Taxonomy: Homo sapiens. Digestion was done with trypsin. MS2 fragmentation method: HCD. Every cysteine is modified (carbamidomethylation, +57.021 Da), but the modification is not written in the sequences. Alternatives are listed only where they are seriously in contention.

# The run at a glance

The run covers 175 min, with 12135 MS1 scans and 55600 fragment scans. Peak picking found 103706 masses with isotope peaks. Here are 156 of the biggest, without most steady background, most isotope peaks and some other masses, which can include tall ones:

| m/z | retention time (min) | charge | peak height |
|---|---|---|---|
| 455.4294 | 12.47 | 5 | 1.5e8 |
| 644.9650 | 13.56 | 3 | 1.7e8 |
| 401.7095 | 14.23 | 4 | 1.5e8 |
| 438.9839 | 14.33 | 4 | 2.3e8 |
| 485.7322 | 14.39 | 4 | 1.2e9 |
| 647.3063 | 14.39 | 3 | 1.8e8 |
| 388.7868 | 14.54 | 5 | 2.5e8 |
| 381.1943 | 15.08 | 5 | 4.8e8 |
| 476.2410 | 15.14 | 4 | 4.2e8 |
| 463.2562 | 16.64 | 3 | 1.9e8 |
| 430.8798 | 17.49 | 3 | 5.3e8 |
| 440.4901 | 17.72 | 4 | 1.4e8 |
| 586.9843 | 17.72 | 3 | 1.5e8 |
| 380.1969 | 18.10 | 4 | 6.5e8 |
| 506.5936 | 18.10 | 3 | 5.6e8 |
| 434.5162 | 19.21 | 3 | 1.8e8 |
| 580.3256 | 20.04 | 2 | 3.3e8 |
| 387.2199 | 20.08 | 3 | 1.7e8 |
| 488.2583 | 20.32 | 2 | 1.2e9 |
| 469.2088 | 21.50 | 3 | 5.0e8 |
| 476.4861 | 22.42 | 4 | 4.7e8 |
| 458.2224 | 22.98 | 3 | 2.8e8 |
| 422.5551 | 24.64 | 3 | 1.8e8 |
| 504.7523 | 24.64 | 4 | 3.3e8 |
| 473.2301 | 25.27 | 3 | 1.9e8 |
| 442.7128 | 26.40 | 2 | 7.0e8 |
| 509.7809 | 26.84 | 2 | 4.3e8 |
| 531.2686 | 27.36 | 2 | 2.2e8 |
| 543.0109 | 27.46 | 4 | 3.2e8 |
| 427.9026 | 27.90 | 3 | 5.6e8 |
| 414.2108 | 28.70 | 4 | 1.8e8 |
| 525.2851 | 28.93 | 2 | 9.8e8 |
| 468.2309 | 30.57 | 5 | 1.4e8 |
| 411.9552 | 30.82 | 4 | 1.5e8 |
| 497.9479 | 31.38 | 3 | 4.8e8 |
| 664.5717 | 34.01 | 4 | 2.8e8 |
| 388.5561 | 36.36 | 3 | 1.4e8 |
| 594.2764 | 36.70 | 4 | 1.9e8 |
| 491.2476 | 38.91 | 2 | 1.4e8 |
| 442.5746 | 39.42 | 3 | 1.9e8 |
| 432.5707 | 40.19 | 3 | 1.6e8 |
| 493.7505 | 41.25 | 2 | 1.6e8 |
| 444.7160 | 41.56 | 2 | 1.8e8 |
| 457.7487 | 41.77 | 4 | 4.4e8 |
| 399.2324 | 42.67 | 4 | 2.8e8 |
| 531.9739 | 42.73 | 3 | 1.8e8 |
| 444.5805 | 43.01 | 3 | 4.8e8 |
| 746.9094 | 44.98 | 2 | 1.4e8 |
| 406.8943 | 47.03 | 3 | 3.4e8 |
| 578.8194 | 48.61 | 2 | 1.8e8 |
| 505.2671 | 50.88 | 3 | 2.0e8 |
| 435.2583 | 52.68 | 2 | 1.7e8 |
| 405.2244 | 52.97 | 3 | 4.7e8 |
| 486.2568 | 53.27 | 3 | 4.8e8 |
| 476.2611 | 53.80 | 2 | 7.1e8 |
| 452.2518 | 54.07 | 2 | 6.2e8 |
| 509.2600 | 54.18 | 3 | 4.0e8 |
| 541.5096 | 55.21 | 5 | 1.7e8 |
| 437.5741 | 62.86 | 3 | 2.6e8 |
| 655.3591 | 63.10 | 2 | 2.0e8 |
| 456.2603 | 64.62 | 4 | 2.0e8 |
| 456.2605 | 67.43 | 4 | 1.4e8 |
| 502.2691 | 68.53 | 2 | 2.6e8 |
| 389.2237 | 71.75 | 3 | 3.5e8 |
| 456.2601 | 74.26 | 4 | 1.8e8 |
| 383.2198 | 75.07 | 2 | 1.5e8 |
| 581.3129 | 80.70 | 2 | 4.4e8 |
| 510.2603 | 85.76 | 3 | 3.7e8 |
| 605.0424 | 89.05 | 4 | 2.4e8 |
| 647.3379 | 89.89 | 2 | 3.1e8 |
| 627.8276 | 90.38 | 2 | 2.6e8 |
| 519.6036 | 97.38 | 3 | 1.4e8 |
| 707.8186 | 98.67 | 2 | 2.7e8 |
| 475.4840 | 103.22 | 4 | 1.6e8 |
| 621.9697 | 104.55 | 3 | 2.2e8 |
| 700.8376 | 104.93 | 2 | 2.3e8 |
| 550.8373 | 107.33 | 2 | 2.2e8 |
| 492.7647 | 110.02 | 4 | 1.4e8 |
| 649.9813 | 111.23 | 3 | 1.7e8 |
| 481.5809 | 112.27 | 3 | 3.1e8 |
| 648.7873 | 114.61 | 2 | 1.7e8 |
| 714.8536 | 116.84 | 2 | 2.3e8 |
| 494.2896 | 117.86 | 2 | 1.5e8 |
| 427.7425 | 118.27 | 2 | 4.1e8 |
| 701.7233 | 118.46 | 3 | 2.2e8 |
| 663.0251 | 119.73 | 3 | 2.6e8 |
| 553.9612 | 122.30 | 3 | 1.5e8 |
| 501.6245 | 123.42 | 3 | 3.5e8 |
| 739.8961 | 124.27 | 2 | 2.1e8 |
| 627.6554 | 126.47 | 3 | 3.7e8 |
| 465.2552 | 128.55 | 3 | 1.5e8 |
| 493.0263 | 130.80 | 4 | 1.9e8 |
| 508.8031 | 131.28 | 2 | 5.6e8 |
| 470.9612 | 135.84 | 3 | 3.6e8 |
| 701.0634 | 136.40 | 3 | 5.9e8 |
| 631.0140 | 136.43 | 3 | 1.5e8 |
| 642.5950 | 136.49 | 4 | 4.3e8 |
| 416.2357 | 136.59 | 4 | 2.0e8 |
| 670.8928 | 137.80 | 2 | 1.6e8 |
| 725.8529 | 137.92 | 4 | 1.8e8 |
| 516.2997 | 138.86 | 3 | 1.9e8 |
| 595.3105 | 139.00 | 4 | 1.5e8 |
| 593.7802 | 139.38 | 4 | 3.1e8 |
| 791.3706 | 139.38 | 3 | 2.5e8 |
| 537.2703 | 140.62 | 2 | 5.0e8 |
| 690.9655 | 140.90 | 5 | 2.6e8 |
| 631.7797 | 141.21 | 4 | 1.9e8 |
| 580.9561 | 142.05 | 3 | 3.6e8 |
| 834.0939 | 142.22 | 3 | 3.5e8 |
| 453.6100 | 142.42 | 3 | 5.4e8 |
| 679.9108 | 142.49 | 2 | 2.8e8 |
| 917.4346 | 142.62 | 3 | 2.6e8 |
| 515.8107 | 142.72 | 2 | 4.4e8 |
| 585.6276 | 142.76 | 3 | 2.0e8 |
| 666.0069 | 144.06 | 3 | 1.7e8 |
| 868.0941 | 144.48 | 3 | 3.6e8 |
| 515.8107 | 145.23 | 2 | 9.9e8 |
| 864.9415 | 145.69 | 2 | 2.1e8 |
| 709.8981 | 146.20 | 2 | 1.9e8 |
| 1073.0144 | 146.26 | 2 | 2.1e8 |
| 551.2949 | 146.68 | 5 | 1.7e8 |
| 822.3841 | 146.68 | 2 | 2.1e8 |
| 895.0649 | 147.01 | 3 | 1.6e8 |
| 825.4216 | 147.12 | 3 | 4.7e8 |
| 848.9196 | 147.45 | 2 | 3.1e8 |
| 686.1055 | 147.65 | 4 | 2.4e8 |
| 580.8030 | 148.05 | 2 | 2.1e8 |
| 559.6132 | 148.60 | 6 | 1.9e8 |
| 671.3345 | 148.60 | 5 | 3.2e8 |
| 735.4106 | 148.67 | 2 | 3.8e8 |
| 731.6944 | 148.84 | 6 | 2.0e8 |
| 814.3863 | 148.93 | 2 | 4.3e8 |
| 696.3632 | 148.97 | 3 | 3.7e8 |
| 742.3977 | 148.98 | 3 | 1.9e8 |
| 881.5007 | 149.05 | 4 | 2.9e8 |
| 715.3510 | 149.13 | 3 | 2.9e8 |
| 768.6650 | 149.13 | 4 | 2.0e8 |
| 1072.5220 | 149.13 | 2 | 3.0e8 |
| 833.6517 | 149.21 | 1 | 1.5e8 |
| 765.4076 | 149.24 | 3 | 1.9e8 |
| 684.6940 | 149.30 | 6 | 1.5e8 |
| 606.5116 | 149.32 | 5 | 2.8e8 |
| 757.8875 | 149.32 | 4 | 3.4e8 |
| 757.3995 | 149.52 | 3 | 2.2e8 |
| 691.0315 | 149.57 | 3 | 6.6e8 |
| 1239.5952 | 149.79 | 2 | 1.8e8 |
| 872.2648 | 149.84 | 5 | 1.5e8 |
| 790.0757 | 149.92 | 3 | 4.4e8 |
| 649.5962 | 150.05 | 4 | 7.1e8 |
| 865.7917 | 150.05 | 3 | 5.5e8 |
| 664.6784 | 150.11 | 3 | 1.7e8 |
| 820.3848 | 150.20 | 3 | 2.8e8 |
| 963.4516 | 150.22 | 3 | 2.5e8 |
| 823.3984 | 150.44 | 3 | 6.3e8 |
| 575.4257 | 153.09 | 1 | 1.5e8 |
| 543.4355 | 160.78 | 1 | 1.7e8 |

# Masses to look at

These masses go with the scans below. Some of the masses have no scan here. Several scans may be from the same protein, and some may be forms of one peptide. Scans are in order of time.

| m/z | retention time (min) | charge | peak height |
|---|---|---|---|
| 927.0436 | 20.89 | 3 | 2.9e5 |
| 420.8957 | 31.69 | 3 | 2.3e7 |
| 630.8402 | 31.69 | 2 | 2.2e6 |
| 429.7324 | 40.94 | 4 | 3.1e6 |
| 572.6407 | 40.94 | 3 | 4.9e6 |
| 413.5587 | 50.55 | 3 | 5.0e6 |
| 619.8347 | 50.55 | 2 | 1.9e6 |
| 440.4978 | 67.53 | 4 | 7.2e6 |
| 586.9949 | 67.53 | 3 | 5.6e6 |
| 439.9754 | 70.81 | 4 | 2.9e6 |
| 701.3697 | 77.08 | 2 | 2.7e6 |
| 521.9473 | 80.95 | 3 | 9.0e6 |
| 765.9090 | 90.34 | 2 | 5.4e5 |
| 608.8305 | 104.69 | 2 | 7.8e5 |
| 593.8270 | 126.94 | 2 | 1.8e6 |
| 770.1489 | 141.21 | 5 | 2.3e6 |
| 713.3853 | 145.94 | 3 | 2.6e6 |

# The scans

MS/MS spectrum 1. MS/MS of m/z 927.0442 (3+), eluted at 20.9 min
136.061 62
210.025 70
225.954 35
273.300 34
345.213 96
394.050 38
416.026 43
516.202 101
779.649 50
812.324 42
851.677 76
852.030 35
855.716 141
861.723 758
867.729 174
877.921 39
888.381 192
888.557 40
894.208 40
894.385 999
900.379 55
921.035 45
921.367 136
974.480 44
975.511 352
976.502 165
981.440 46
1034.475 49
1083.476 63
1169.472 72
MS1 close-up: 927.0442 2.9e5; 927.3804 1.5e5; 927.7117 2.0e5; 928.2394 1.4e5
Ion assignments: none
Peptide call: unassigned

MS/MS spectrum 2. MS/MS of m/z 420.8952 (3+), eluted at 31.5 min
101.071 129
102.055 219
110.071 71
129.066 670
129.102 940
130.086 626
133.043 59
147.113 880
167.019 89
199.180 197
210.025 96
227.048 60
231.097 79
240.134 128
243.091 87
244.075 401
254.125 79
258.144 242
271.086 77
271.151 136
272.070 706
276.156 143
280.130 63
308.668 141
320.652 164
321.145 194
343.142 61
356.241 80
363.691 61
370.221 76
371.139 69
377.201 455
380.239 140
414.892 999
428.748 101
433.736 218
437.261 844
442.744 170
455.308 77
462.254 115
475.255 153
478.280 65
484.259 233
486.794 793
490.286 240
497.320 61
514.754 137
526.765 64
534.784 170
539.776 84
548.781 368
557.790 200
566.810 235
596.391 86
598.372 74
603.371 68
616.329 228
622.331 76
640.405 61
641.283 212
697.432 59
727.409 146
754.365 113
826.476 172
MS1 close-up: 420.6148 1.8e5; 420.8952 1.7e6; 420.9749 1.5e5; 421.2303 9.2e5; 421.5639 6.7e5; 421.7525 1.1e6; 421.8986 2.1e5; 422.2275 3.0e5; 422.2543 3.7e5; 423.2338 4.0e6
Ion assignments: 147.113 y1, 276.156 y2, 377.201 y3, 490.286 y4, 603.371 y5, 380.239 y6^2, 437.261 y7^2, 486.794 y8^2, 566.810 y9^2, 442.744 b7^2, 557.790 b9^2, 129.102 y1-H2O, 130.086 y1-NH3, 258.144 y2-H2O, 428.748 y7-NH3^2, 478.280 y8-NH3^2, 271.086 b2-H2O, 272.070 b2-NH3, 371.139 b3-NH3, 641.283 b5-NH3, 320.652 b5-H2O^2, 321.145 b5-NH3^2, 754.365 b6-NH3, 433.736 b7-H2O^2, 484.259 b8-H2O^2, 548.781 b9-H2O^2, 101.071 a1, 414.892 p-H2O^3, 231.097 internal TE, 271.151 internal NR, 370.221 internal VNR, 497.320 internal NRII, 102.055 E immonium, 133.043 C(cam) immonium
Peptide call: QCVNRIITEK (prob. 0.99)
Protein: Succinyl-CoA:3-ketoacid coenzyme A transferase 1, mitochondrial (OXCT1, P55809)

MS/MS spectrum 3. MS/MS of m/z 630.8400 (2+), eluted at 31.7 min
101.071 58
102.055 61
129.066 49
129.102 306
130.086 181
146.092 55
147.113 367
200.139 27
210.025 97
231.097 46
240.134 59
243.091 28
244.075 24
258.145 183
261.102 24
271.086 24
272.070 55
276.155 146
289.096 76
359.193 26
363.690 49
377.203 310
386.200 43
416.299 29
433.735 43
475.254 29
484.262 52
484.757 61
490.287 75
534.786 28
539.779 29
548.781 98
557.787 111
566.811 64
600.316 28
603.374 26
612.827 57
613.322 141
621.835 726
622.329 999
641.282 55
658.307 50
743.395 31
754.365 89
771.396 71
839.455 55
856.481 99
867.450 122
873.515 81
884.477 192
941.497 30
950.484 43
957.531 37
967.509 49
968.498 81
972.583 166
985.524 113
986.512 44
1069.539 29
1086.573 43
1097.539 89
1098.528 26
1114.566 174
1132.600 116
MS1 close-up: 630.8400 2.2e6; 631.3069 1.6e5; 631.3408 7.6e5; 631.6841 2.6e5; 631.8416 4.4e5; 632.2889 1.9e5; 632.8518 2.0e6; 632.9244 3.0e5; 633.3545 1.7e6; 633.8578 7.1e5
Same neutral mass as scan 2, in a different charge state and at about the same time. The peaks in common include scan 2's b9^2, y1, y2, y3, y4, y5 and y9^2.
Ion assignments: 147.113 y1, 276.155 y2, 377.203 y3, 490.287 y4, 603.374 y5, 873.515 y7, 972.583 y8, 566.811 y9^2, 289.096 b2, 658.307 b5, 771.396 b6, 386.200 b6^2, 884.477 b7, 985.524 b8, 1114.566 b9, 557.787 b9^2, 129.102 y1-H2O, 130.086 y1-NH3, 258.145 y2-H2O, 359.193 y3-H2O, 856.481 y7-NH3, 271.086 b2-H2O, 272.070 b2-NH3, 641.282 b5-NH3, 754.365 b6-NH3, 867.450 b7-NH3, 433.735 b7-H2O^2, 967.509 b8-H2O, 968.498 b8-NH3, 484.262 b8-H2O^2, 484.757 b8-NH3^2, 1097.539 b9-NH3, 548.781 b9-H2O^2, 101.071 a1, 261.102 a2, 743.395 a6, 957.531 a8, 1086.573 a9, 621.835 p-H2O^2, 622.329 p-NH3^2, 231.097 internal TE, 102.055 E immonium
Peptide call: QCVNRIITEK (prob. 0.99)
Protein: Succinyl-CoA:3-ketoacid coenzyme A transferase 1, mitochondrial (OXCT1, P55809)

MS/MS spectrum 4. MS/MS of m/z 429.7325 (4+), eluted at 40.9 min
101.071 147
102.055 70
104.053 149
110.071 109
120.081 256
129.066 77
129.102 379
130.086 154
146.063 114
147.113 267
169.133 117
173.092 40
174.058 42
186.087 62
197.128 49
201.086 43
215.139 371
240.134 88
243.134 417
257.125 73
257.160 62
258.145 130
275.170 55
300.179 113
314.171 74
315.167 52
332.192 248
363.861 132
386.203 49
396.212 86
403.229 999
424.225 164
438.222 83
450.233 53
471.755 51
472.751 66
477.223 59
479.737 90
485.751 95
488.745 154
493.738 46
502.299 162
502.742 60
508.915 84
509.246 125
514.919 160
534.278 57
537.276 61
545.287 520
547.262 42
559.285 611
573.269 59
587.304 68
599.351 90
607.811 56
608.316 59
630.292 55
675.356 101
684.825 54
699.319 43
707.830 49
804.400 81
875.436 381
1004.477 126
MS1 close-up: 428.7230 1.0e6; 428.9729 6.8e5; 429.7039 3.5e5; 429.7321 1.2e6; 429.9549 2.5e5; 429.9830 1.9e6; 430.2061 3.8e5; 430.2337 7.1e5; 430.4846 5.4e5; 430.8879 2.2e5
Ion assignments: 147.113 y1, 275.170 y2, 332.192 y3, 403.229 y4, 502.299 y5, 599.351 y6, 300.179 y6^2, 243.134 b2, 314.171 b3, 450.233 b8^2, 485.751 b9^2, 559.285 b10^2, 607.811 b11^2, 129.102 y1-H2O, 130.086 y1-NH3, 257.160 y2-H2O, 258.145 y2-NH3, 315.167 y3-NH3, 386.203 y4-NH3, 215.139 a2, 129.066 internal AG, 169.133 internal PV-CO, 173.092 internal EA-CO, 186.087 internal GQ, 197.128 internal PV, 201.086 internal EA, 257.125 internal AGQ, 101.071 Q immonium, 102.055 E immonium, 120.081 F immonium, 608.316 b11^2 M+1
Peptide call: IEAEKGRDAFPVAGQK (prob. 0.99)
Protein: UV excision repair protein RAD23 homolog A (RAD23A, P54725)

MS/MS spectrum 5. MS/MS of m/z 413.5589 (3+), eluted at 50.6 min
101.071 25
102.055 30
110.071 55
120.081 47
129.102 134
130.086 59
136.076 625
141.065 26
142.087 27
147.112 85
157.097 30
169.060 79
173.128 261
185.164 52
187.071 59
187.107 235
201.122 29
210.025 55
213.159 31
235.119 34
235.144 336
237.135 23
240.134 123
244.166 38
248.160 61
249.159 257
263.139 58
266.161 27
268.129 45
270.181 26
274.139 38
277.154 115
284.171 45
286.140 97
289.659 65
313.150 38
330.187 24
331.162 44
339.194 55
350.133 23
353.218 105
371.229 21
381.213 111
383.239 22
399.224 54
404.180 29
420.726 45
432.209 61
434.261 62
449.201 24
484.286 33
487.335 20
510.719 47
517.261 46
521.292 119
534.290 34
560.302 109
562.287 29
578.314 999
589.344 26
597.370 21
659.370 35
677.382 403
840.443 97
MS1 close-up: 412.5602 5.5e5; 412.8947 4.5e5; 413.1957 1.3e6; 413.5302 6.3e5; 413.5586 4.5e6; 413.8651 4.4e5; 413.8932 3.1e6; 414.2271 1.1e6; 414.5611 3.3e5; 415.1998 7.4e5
Ion assignments: 147.112 y1, 381.213 y3, 263.139 y5^2, 129.102 y1-H2O, 130.086 y1-NH3, 240.134 b2-H2O, 840.443 b8-H2O, 420.726 b8-H2O^2, 102.055 E immonium, 120.081 F immonium
Peptide call: KETELLGSFSK (prob. 0.90)
Protein: Protein diaphanous homolog 3 (DIAPH3, Q9NSV4)

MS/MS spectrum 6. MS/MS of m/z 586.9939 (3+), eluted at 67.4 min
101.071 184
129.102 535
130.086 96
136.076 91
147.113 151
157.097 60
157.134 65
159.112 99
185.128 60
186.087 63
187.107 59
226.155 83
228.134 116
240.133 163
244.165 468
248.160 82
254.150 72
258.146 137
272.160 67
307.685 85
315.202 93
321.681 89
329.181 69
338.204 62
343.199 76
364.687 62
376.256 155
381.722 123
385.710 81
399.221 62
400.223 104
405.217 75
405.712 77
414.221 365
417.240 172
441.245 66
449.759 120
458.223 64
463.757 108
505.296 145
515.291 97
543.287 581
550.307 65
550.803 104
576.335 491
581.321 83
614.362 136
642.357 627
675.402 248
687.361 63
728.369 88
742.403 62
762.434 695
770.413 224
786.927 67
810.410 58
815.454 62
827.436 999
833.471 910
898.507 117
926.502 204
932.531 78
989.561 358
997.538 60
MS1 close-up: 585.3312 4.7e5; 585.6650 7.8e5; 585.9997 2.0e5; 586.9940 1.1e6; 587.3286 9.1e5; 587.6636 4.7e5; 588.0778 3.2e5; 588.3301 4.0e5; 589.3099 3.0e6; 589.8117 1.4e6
Ion assignments: 147.113 y1, 248.160 y2, 376.256 y3, 505.296 y4, 576.335 y5, 675.402 y6, 338.204 y6^2, 762.434 y7, 381.722 y7^2, 833.471 y8, 417.240 y8^2, 932.531 y9, 989.561 y10, 543.287 b5, 642.357 b6, 321.681 b6^2, 770.413 b7, 385.710 b7^2, 827.436 b8, 414.221 b8^2, 926.502 b9, 463.757 b9^2, 997.538 b10, 129.102 y1-H2O, 130.086 y1-NH3, 815.454 y8-H2O, 550.307 y11-H2O^2, 550.803 y11-NH3^2, 742.403 y15-H2O^2, 810.410 b8-NH3, 405.217 b8-H2O^2, 405.712 b8-NH3^2, 515.291 a5, 614.362 a6, 898.507 a9, 581.321 p-NH3^3, 157.097 internal GV, 159.112 internal SV-CO, 186.087 internal QG, 187.107 internal SV, 228.134 internal VQ, 240.133 internal EK-H2O, 258.146 internal EK, 329.181 internal AEK, 101.071 Q immonium
Peptide call: TREGVVQGVASVAEKTK (prob. 0.99)
Protein: Beta-synuclein (SNCB, Q16143)

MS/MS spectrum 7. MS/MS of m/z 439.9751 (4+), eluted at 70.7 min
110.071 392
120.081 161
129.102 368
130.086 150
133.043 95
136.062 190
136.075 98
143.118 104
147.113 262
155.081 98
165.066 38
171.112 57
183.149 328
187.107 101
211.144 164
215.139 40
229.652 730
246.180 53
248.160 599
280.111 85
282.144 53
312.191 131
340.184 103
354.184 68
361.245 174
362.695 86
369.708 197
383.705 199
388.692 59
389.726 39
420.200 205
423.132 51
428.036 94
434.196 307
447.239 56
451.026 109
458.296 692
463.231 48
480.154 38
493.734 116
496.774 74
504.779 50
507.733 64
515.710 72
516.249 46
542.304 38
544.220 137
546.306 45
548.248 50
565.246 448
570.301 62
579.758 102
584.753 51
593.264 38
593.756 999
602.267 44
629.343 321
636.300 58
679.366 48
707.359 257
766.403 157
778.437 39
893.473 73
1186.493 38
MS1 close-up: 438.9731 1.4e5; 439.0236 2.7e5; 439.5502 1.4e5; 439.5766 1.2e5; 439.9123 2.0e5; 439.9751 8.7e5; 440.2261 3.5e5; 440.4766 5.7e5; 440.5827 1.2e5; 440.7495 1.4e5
Ion assignments: 147.113 y1, 248.160 y2, 361.245 y3, 458.296 y4, 229.652 y4^2, 171.112 b2, 570.301 b5, 707.359 b6, 354.184 b6^2, 434.196 b7^2, 507.733 b8^2, 565.246 b9^2, 593.756 b10^2, 129.102 y1-H2O, 130.086 y1-NH3, 584.753 b10-H2O^2, 143.118 a2, 542.304 a5, 679.366 a6, 183.149 internal IP-CO, 211.144 internal IP, 215.139 internal IT, 312.191 internal PIT, 423.132 internal CFD, 480.154 internal CFDG, 110.071 H immonium, 120.081 F immonium, 133.043 C(cam) immonium
Peptide call: VANREHCFDGIPITK (prob. 0.99)
Protein: Coronin-2B (CORO2B, Q9UQ03)

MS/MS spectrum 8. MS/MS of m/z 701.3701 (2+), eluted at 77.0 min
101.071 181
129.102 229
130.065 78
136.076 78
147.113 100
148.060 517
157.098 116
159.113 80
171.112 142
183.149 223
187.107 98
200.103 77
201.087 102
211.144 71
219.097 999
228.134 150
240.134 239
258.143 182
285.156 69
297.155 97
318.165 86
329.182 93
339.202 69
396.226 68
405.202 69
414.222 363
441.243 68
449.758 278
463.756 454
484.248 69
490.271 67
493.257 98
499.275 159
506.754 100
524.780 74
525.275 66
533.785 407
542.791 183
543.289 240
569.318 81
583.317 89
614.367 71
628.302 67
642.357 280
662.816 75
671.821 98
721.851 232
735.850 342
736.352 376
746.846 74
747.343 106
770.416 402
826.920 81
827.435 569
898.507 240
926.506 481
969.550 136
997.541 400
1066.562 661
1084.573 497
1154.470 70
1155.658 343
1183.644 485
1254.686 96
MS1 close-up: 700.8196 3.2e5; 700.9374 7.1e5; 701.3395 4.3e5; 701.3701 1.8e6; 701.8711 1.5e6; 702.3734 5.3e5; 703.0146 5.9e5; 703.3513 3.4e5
Compared with scan 6, this peptide measures about 357.23 Da lighter. Shared peaks include that scan's b5, b6, b7, b8, b8^2, b9, b9^2 and b10. Shifted by that mass: scan 6's y4 to 148.060 (y1 here), y5 to 219.097 (y2 here), y6 to 318.165 (y3 here), y7 to 405.202 (y4 here).
Ion assignments: 148.060 y1, 219.097 y2, 318.165 y3, 405.202 y4, 543.289 b5, 642.357 b6, 770.416 b7, 827.435 b8, 414.222 b8^2, 926.506 b9, 463.756 b9^2, 997.541 b10, 499.275 b10^2, 1084.573 b11, 542.791 b11^2, 1183.644 b12, 1254.686 b13, 201.087 y2-H2O, 525.275 b5-H2O, 490.271 b10-H2O^2, 1066.562 b11-H2O, 533.785 b11-H2O^2, 583.317 b12-H2O^2, 898.507 a9, 969.550 a10, 129.102 internal GV-CO, 157.098 internal GV, 159.113 internal SV-CO, 171.112 internal VA, 187.107 internal SV, 228.134 internal VQ, 240.134 internal VAS-H2O, 258.143 internal VAS, 285.156 internal VQG, 329.182 internal ASVA, 101.071 Q immonium
Peptide call: TREGVVQGVASVAE (prob. 0.99)
Protein: Beta-synuclein (SNCB, Q16143)

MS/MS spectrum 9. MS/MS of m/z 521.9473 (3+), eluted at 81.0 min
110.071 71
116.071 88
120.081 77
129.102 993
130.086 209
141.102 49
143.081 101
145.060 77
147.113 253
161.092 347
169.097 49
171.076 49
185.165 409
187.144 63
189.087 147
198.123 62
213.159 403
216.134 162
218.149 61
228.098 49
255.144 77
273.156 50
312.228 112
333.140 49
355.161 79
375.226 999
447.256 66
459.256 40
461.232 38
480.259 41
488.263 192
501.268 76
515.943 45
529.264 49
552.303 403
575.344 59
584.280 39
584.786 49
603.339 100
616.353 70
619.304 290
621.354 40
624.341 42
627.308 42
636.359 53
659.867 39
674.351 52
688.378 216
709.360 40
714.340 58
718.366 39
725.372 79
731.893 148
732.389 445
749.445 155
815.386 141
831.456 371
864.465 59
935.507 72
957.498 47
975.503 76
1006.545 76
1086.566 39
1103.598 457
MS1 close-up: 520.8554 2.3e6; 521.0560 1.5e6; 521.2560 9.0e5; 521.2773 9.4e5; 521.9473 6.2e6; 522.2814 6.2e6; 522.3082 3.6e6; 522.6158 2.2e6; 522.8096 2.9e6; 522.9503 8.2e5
Ion assignments: 147.113 y1, 480.259 y3, 636.359 y4, 749.445 y5, 375.226 y5^2, 864.465 y6, 935.507 y7, 1006.545 y8, 1103.598 y9, 552.303 y9^2, 616.353 y10^2, 659.867 y11^2, 688.378 y12^2, 731.893 y13^2, 488.263 y13^3, 189.087 b2, 333.140 b4, 461.232 b5, 815.386 b9, 709.360 b13^2, 129.102 y1-H2O, 130.086 y1-NH3, 459.256 y7-H2O^2, 1086.566 y9-NH3, 171.076 b2-H2O, 228.098 b3-H2O, 161.092 a2, 515.943 p-H2O^3, 141.102 internal PA-CO, 143.081 internal AA, 145.060 internal SG, 169.097 internal PA, 198.123 internal SK-H2O, 216.134 internal SK, 255.144 internal GSK-H2O, 273.156 internal GSK, 355.161 internal PAAD, 603.339 internal IRWF, 624.341 internal PAADIR, 120.081 F immonium
Peptide call: TSGSKPAADIRWFK (prob. 0.99)
Protein: Cell adhesion molecule 2 (CADM2, Q8N3J6)

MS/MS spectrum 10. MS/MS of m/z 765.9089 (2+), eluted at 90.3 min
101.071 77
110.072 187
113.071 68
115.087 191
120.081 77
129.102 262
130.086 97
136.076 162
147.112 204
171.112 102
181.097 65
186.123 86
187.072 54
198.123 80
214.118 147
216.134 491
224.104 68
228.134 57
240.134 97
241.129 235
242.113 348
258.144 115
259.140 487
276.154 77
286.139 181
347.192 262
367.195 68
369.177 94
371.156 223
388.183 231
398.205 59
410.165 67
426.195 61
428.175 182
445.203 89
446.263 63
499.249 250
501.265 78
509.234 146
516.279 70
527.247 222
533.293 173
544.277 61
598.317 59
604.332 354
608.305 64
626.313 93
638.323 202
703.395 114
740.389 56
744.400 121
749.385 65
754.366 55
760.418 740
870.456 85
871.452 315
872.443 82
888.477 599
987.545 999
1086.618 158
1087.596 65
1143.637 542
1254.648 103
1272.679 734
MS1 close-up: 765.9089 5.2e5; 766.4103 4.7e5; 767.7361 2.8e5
Ion assignments: 147.112 y1, 276.154 y2, 347.192 y3, 446.263 y4, 533.293 y5, 604.332 y6, 703.395 y7, 760.418 y8, 888.477 y9, 987.545 y10, 1086.618 y11, 1143.637 y12, 1272.679 y13, 259.140 b2, 388.183 b3, 445.203 b4, 544.277 b5, 129.102 y1-H2O, 130.086 y1-NH3, 258.144 y2-H2O, 870.456 y9-H2O, 871.452 y9-NH3, 241.129 b2-H2O, 242.113 b2-NH3, 371.156 b3-NH3, 428.175 b4-NH3, 527.247 b5-NH3, 626.313 b6-NH3, 754.366 b7-NH3, 516.279 a5, 171.112 internal VA, 187.072 internal EG, 228.134 internal VQ, 286.139 internal EGV, 101.071 Q immonium
Peptide call: TR(+0.98)EGVVQGVASVAEK (prob. 0.90)
Protein: Beta-synuclein (SNCB, Q16143)

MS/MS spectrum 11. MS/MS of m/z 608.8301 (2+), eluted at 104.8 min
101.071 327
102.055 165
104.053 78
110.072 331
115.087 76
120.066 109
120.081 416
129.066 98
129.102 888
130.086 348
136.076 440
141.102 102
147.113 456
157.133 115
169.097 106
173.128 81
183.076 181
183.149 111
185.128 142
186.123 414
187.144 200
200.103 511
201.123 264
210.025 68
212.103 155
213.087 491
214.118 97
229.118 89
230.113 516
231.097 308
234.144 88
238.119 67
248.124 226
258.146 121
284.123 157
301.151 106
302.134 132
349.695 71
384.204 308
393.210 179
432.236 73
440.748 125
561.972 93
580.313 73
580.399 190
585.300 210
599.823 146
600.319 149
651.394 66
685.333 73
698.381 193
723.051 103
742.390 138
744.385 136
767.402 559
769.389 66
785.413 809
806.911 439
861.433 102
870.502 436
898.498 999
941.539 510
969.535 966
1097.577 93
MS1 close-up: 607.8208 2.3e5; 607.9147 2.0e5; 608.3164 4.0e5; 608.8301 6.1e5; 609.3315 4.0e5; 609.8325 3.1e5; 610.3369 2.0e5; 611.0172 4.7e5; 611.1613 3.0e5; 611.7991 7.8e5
Ion assignments: 120.066 y1, 248.124 y2, 585.300 b5, 698.381 b6, 349.695 b6^2, 785.413 b7, 393.210 b7^2, 898.498 b8, 969.535 b9, 102.055 y1-H2O, 230.113 y2-H2O, 231.097 y2-NH3, 301.151 y3-H2O, 302.134 y3-NH3, 767.402 b7-H2O, 384.204 b7-H2O^2, 440.748 b8-H2O^2, 870.502 a8, 941.539 a9, 599.823 p-H2O^2, 600.319 p-NH3^2, 157.133 internal LA-CO, 173.128 internal LS-CO, 185.128 internal LA, 200.103 internal AQ, 201.123 internal LS, 101.071 Q immonium
Peptide call: RGLEELSLAQT (prob. 0.99)
Protein: H(+)/Cl(-) exchange transporter 7 (CLCN7, P51798)

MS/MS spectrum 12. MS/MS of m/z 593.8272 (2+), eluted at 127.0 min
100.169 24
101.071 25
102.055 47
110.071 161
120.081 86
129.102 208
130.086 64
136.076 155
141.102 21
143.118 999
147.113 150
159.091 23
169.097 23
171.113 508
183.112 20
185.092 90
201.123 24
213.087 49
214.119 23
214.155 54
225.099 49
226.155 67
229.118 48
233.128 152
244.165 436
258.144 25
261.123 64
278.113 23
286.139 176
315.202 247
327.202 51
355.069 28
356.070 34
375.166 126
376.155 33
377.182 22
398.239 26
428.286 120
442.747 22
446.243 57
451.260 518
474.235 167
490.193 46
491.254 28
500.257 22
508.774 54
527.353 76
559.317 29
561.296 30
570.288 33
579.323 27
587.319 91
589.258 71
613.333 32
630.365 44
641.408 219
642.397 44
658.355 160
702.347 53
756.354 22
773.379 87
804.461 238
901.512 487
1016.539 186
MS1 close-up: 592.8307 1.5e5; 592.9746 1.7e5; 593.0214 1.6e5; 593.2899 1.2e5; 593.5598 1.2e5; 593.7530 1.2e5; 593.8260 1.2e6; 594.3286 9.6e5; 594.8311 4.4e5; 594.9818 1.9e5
Ion assignments: 147.113 y1, 244.165 y2, 315.202 y3, 428.286 y4, 527.353 y5, 804.461 y7, 901.512 y8, 451.260 y8^2, 1016.539 y9, 508.774 y9^2, 171.113 b2, 286.139 b3, 129.102 y1-H2O, 130.086 y1-NH3, 226.155 y2-H2O, 442.747 y8-NH3^2, 500.257 y9-NH3^2, 143.118 a2, 258.144 a3, 141.102 internal AP-CO, 169.097 internal AP, 185.092 internal DP-CO, 201.123 internal LD-CO, 213.087 internal DP, 214.119 internal NV, 229.118 internal LD, 233.128 internal PY-CO, 261.123 internal PY, 278.113 internal YN, 327.202 internal NVL, 375.166 internal PYN, 377.182 internal YNV, 398.239 internal NVLA, 474.235 internal PYNV, 490.193 internal DPYN, 587.319 internal PYNVL, 658.355 internal PYNVLA, 136.076 Y immonium
Peptide call: GLDPYNVLAPK (prob. 0.99)
Protein: Cytochrome c oxidase subunit 5B, mitochondrial (COX5B, P10606)

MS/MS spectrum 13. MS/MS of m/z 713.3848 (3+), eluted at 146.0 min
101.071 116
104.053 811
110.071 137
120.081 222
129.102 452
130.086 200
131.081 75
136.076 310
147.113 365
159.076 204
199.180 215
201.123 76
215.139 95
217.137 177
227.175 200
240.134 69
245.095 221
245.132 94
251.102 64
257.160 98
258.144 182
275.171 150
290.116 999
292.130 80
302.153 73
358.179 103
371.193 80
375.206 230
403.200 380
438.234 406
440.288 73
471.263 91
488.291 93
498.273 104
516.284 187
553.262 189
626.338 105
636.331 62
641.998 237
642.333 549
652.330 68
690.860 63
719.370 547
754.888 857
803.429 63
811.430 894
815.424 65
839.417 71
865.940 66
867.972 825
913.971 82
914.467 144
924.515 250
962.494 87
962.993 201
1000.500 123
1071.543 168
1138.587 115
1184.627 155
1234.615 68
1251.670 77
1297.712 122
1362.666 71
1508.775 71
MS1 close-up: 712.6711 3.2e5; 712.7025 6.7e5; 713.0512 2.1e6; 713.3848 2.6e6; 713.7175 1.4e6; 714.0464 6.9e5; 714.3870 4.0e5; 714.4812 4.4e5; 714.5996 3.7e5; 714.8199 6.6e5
Ion assignments: 147.113 y1, 275.171 y2, 438.234 y3, 553.262 y4, 652.330 y5, 1138.587 y10, 1251.670 y11, 626.338 y11^2, 690.860 y12^2, 719.370 y13^2, 1508.775 y14, 754.888 y14^2, 811.430 y15^2, 867.972 y16^2, 924.515 y17^2, 159.076 b2, 290.116 b3, 403.200 b4, 516.284 b5, 129.102 y1-H2O, 130.086 y1-NH3, 257.160 y2-H2O, 258.144 y2-NH3, 498.273 b5-H2O, 131.081 a2, 375.206 a4, 488.291 a5, 199.180 internal IL-CO, 215.139 internal IT, 217.137 internal MI-CO, 227.175 internal IL, 245.132 internal MI, 292.130 internal YQ, 302.153 internal GMI, 371.193 internal LAGE, 101.071 Q immonium, 104.053 M immonium, 136.076 Y immonium
Peptide call: TGMILLAGEITSRAAVDYQK as its M+1 isotope (prob. 0.99)
Protein: S-adenosylmethionine synthase isoform type-2 (MAT2A, P31153)

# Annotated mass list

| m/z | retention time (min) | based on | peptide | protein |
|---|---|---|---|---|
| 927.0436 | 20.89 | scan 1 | not assigned | - |
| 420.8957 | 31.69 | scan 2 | QCVNRIITEK | OXCT1 |
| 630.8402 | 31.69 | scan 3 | QCVNRIITEK | OXCT1 |
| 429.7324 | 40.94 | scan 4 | IEAEKGRDAFPVAGQK | RAD23A |
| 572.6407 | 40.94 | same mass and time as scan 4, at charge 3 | IEAEKGRDAFPVAGQK | RAD23A |
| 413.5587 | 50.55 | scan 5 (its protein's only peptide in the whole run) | KETELLGSFSK | DIAPH3 (rests on one peptide) |
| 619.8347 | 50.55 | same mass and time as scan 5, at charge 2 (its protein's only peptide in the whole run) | KETELLGSFSK | DIAPH3 (rests on one peptide) |
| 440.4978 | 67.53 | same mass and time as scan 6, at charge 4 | TREGVVQGVASVAEKTK | SNCB |
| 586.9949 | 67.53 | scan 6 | TREGVVQGVASVAEKTK | SNCB |
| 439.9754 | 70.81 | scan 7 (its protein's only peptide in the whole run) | VANREHCFDGIPITK | CORO2B (rests on one peptide) |
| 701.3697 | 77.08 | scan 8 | TREGVVQGVASVAE | SNCB |
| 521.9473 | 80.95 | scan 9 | TSGSKPAADIRWFK | CADM2 |
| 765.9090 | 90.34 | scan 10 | TR(+0.98)EGVVQGVASVAEK | SNCB |
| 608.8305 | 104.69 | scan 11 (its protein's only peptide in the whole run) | RGLEELSLAQT | CLCN7 (rests on one peptide) |
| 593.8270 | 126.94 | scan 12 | GLDPYNVLAPK | COX5B |
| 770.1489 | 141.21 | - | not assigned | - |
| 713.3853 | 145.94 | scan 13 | TGMILLAGEITSRAAVDYQK as its M+1 isotope | MAT2A |

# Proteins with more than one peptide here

- Scans 6, 8 and 10: 3 peptides of Beta-synuclein (SNCB, Q16143). These scans cover residues 44-60 of its 134 residues.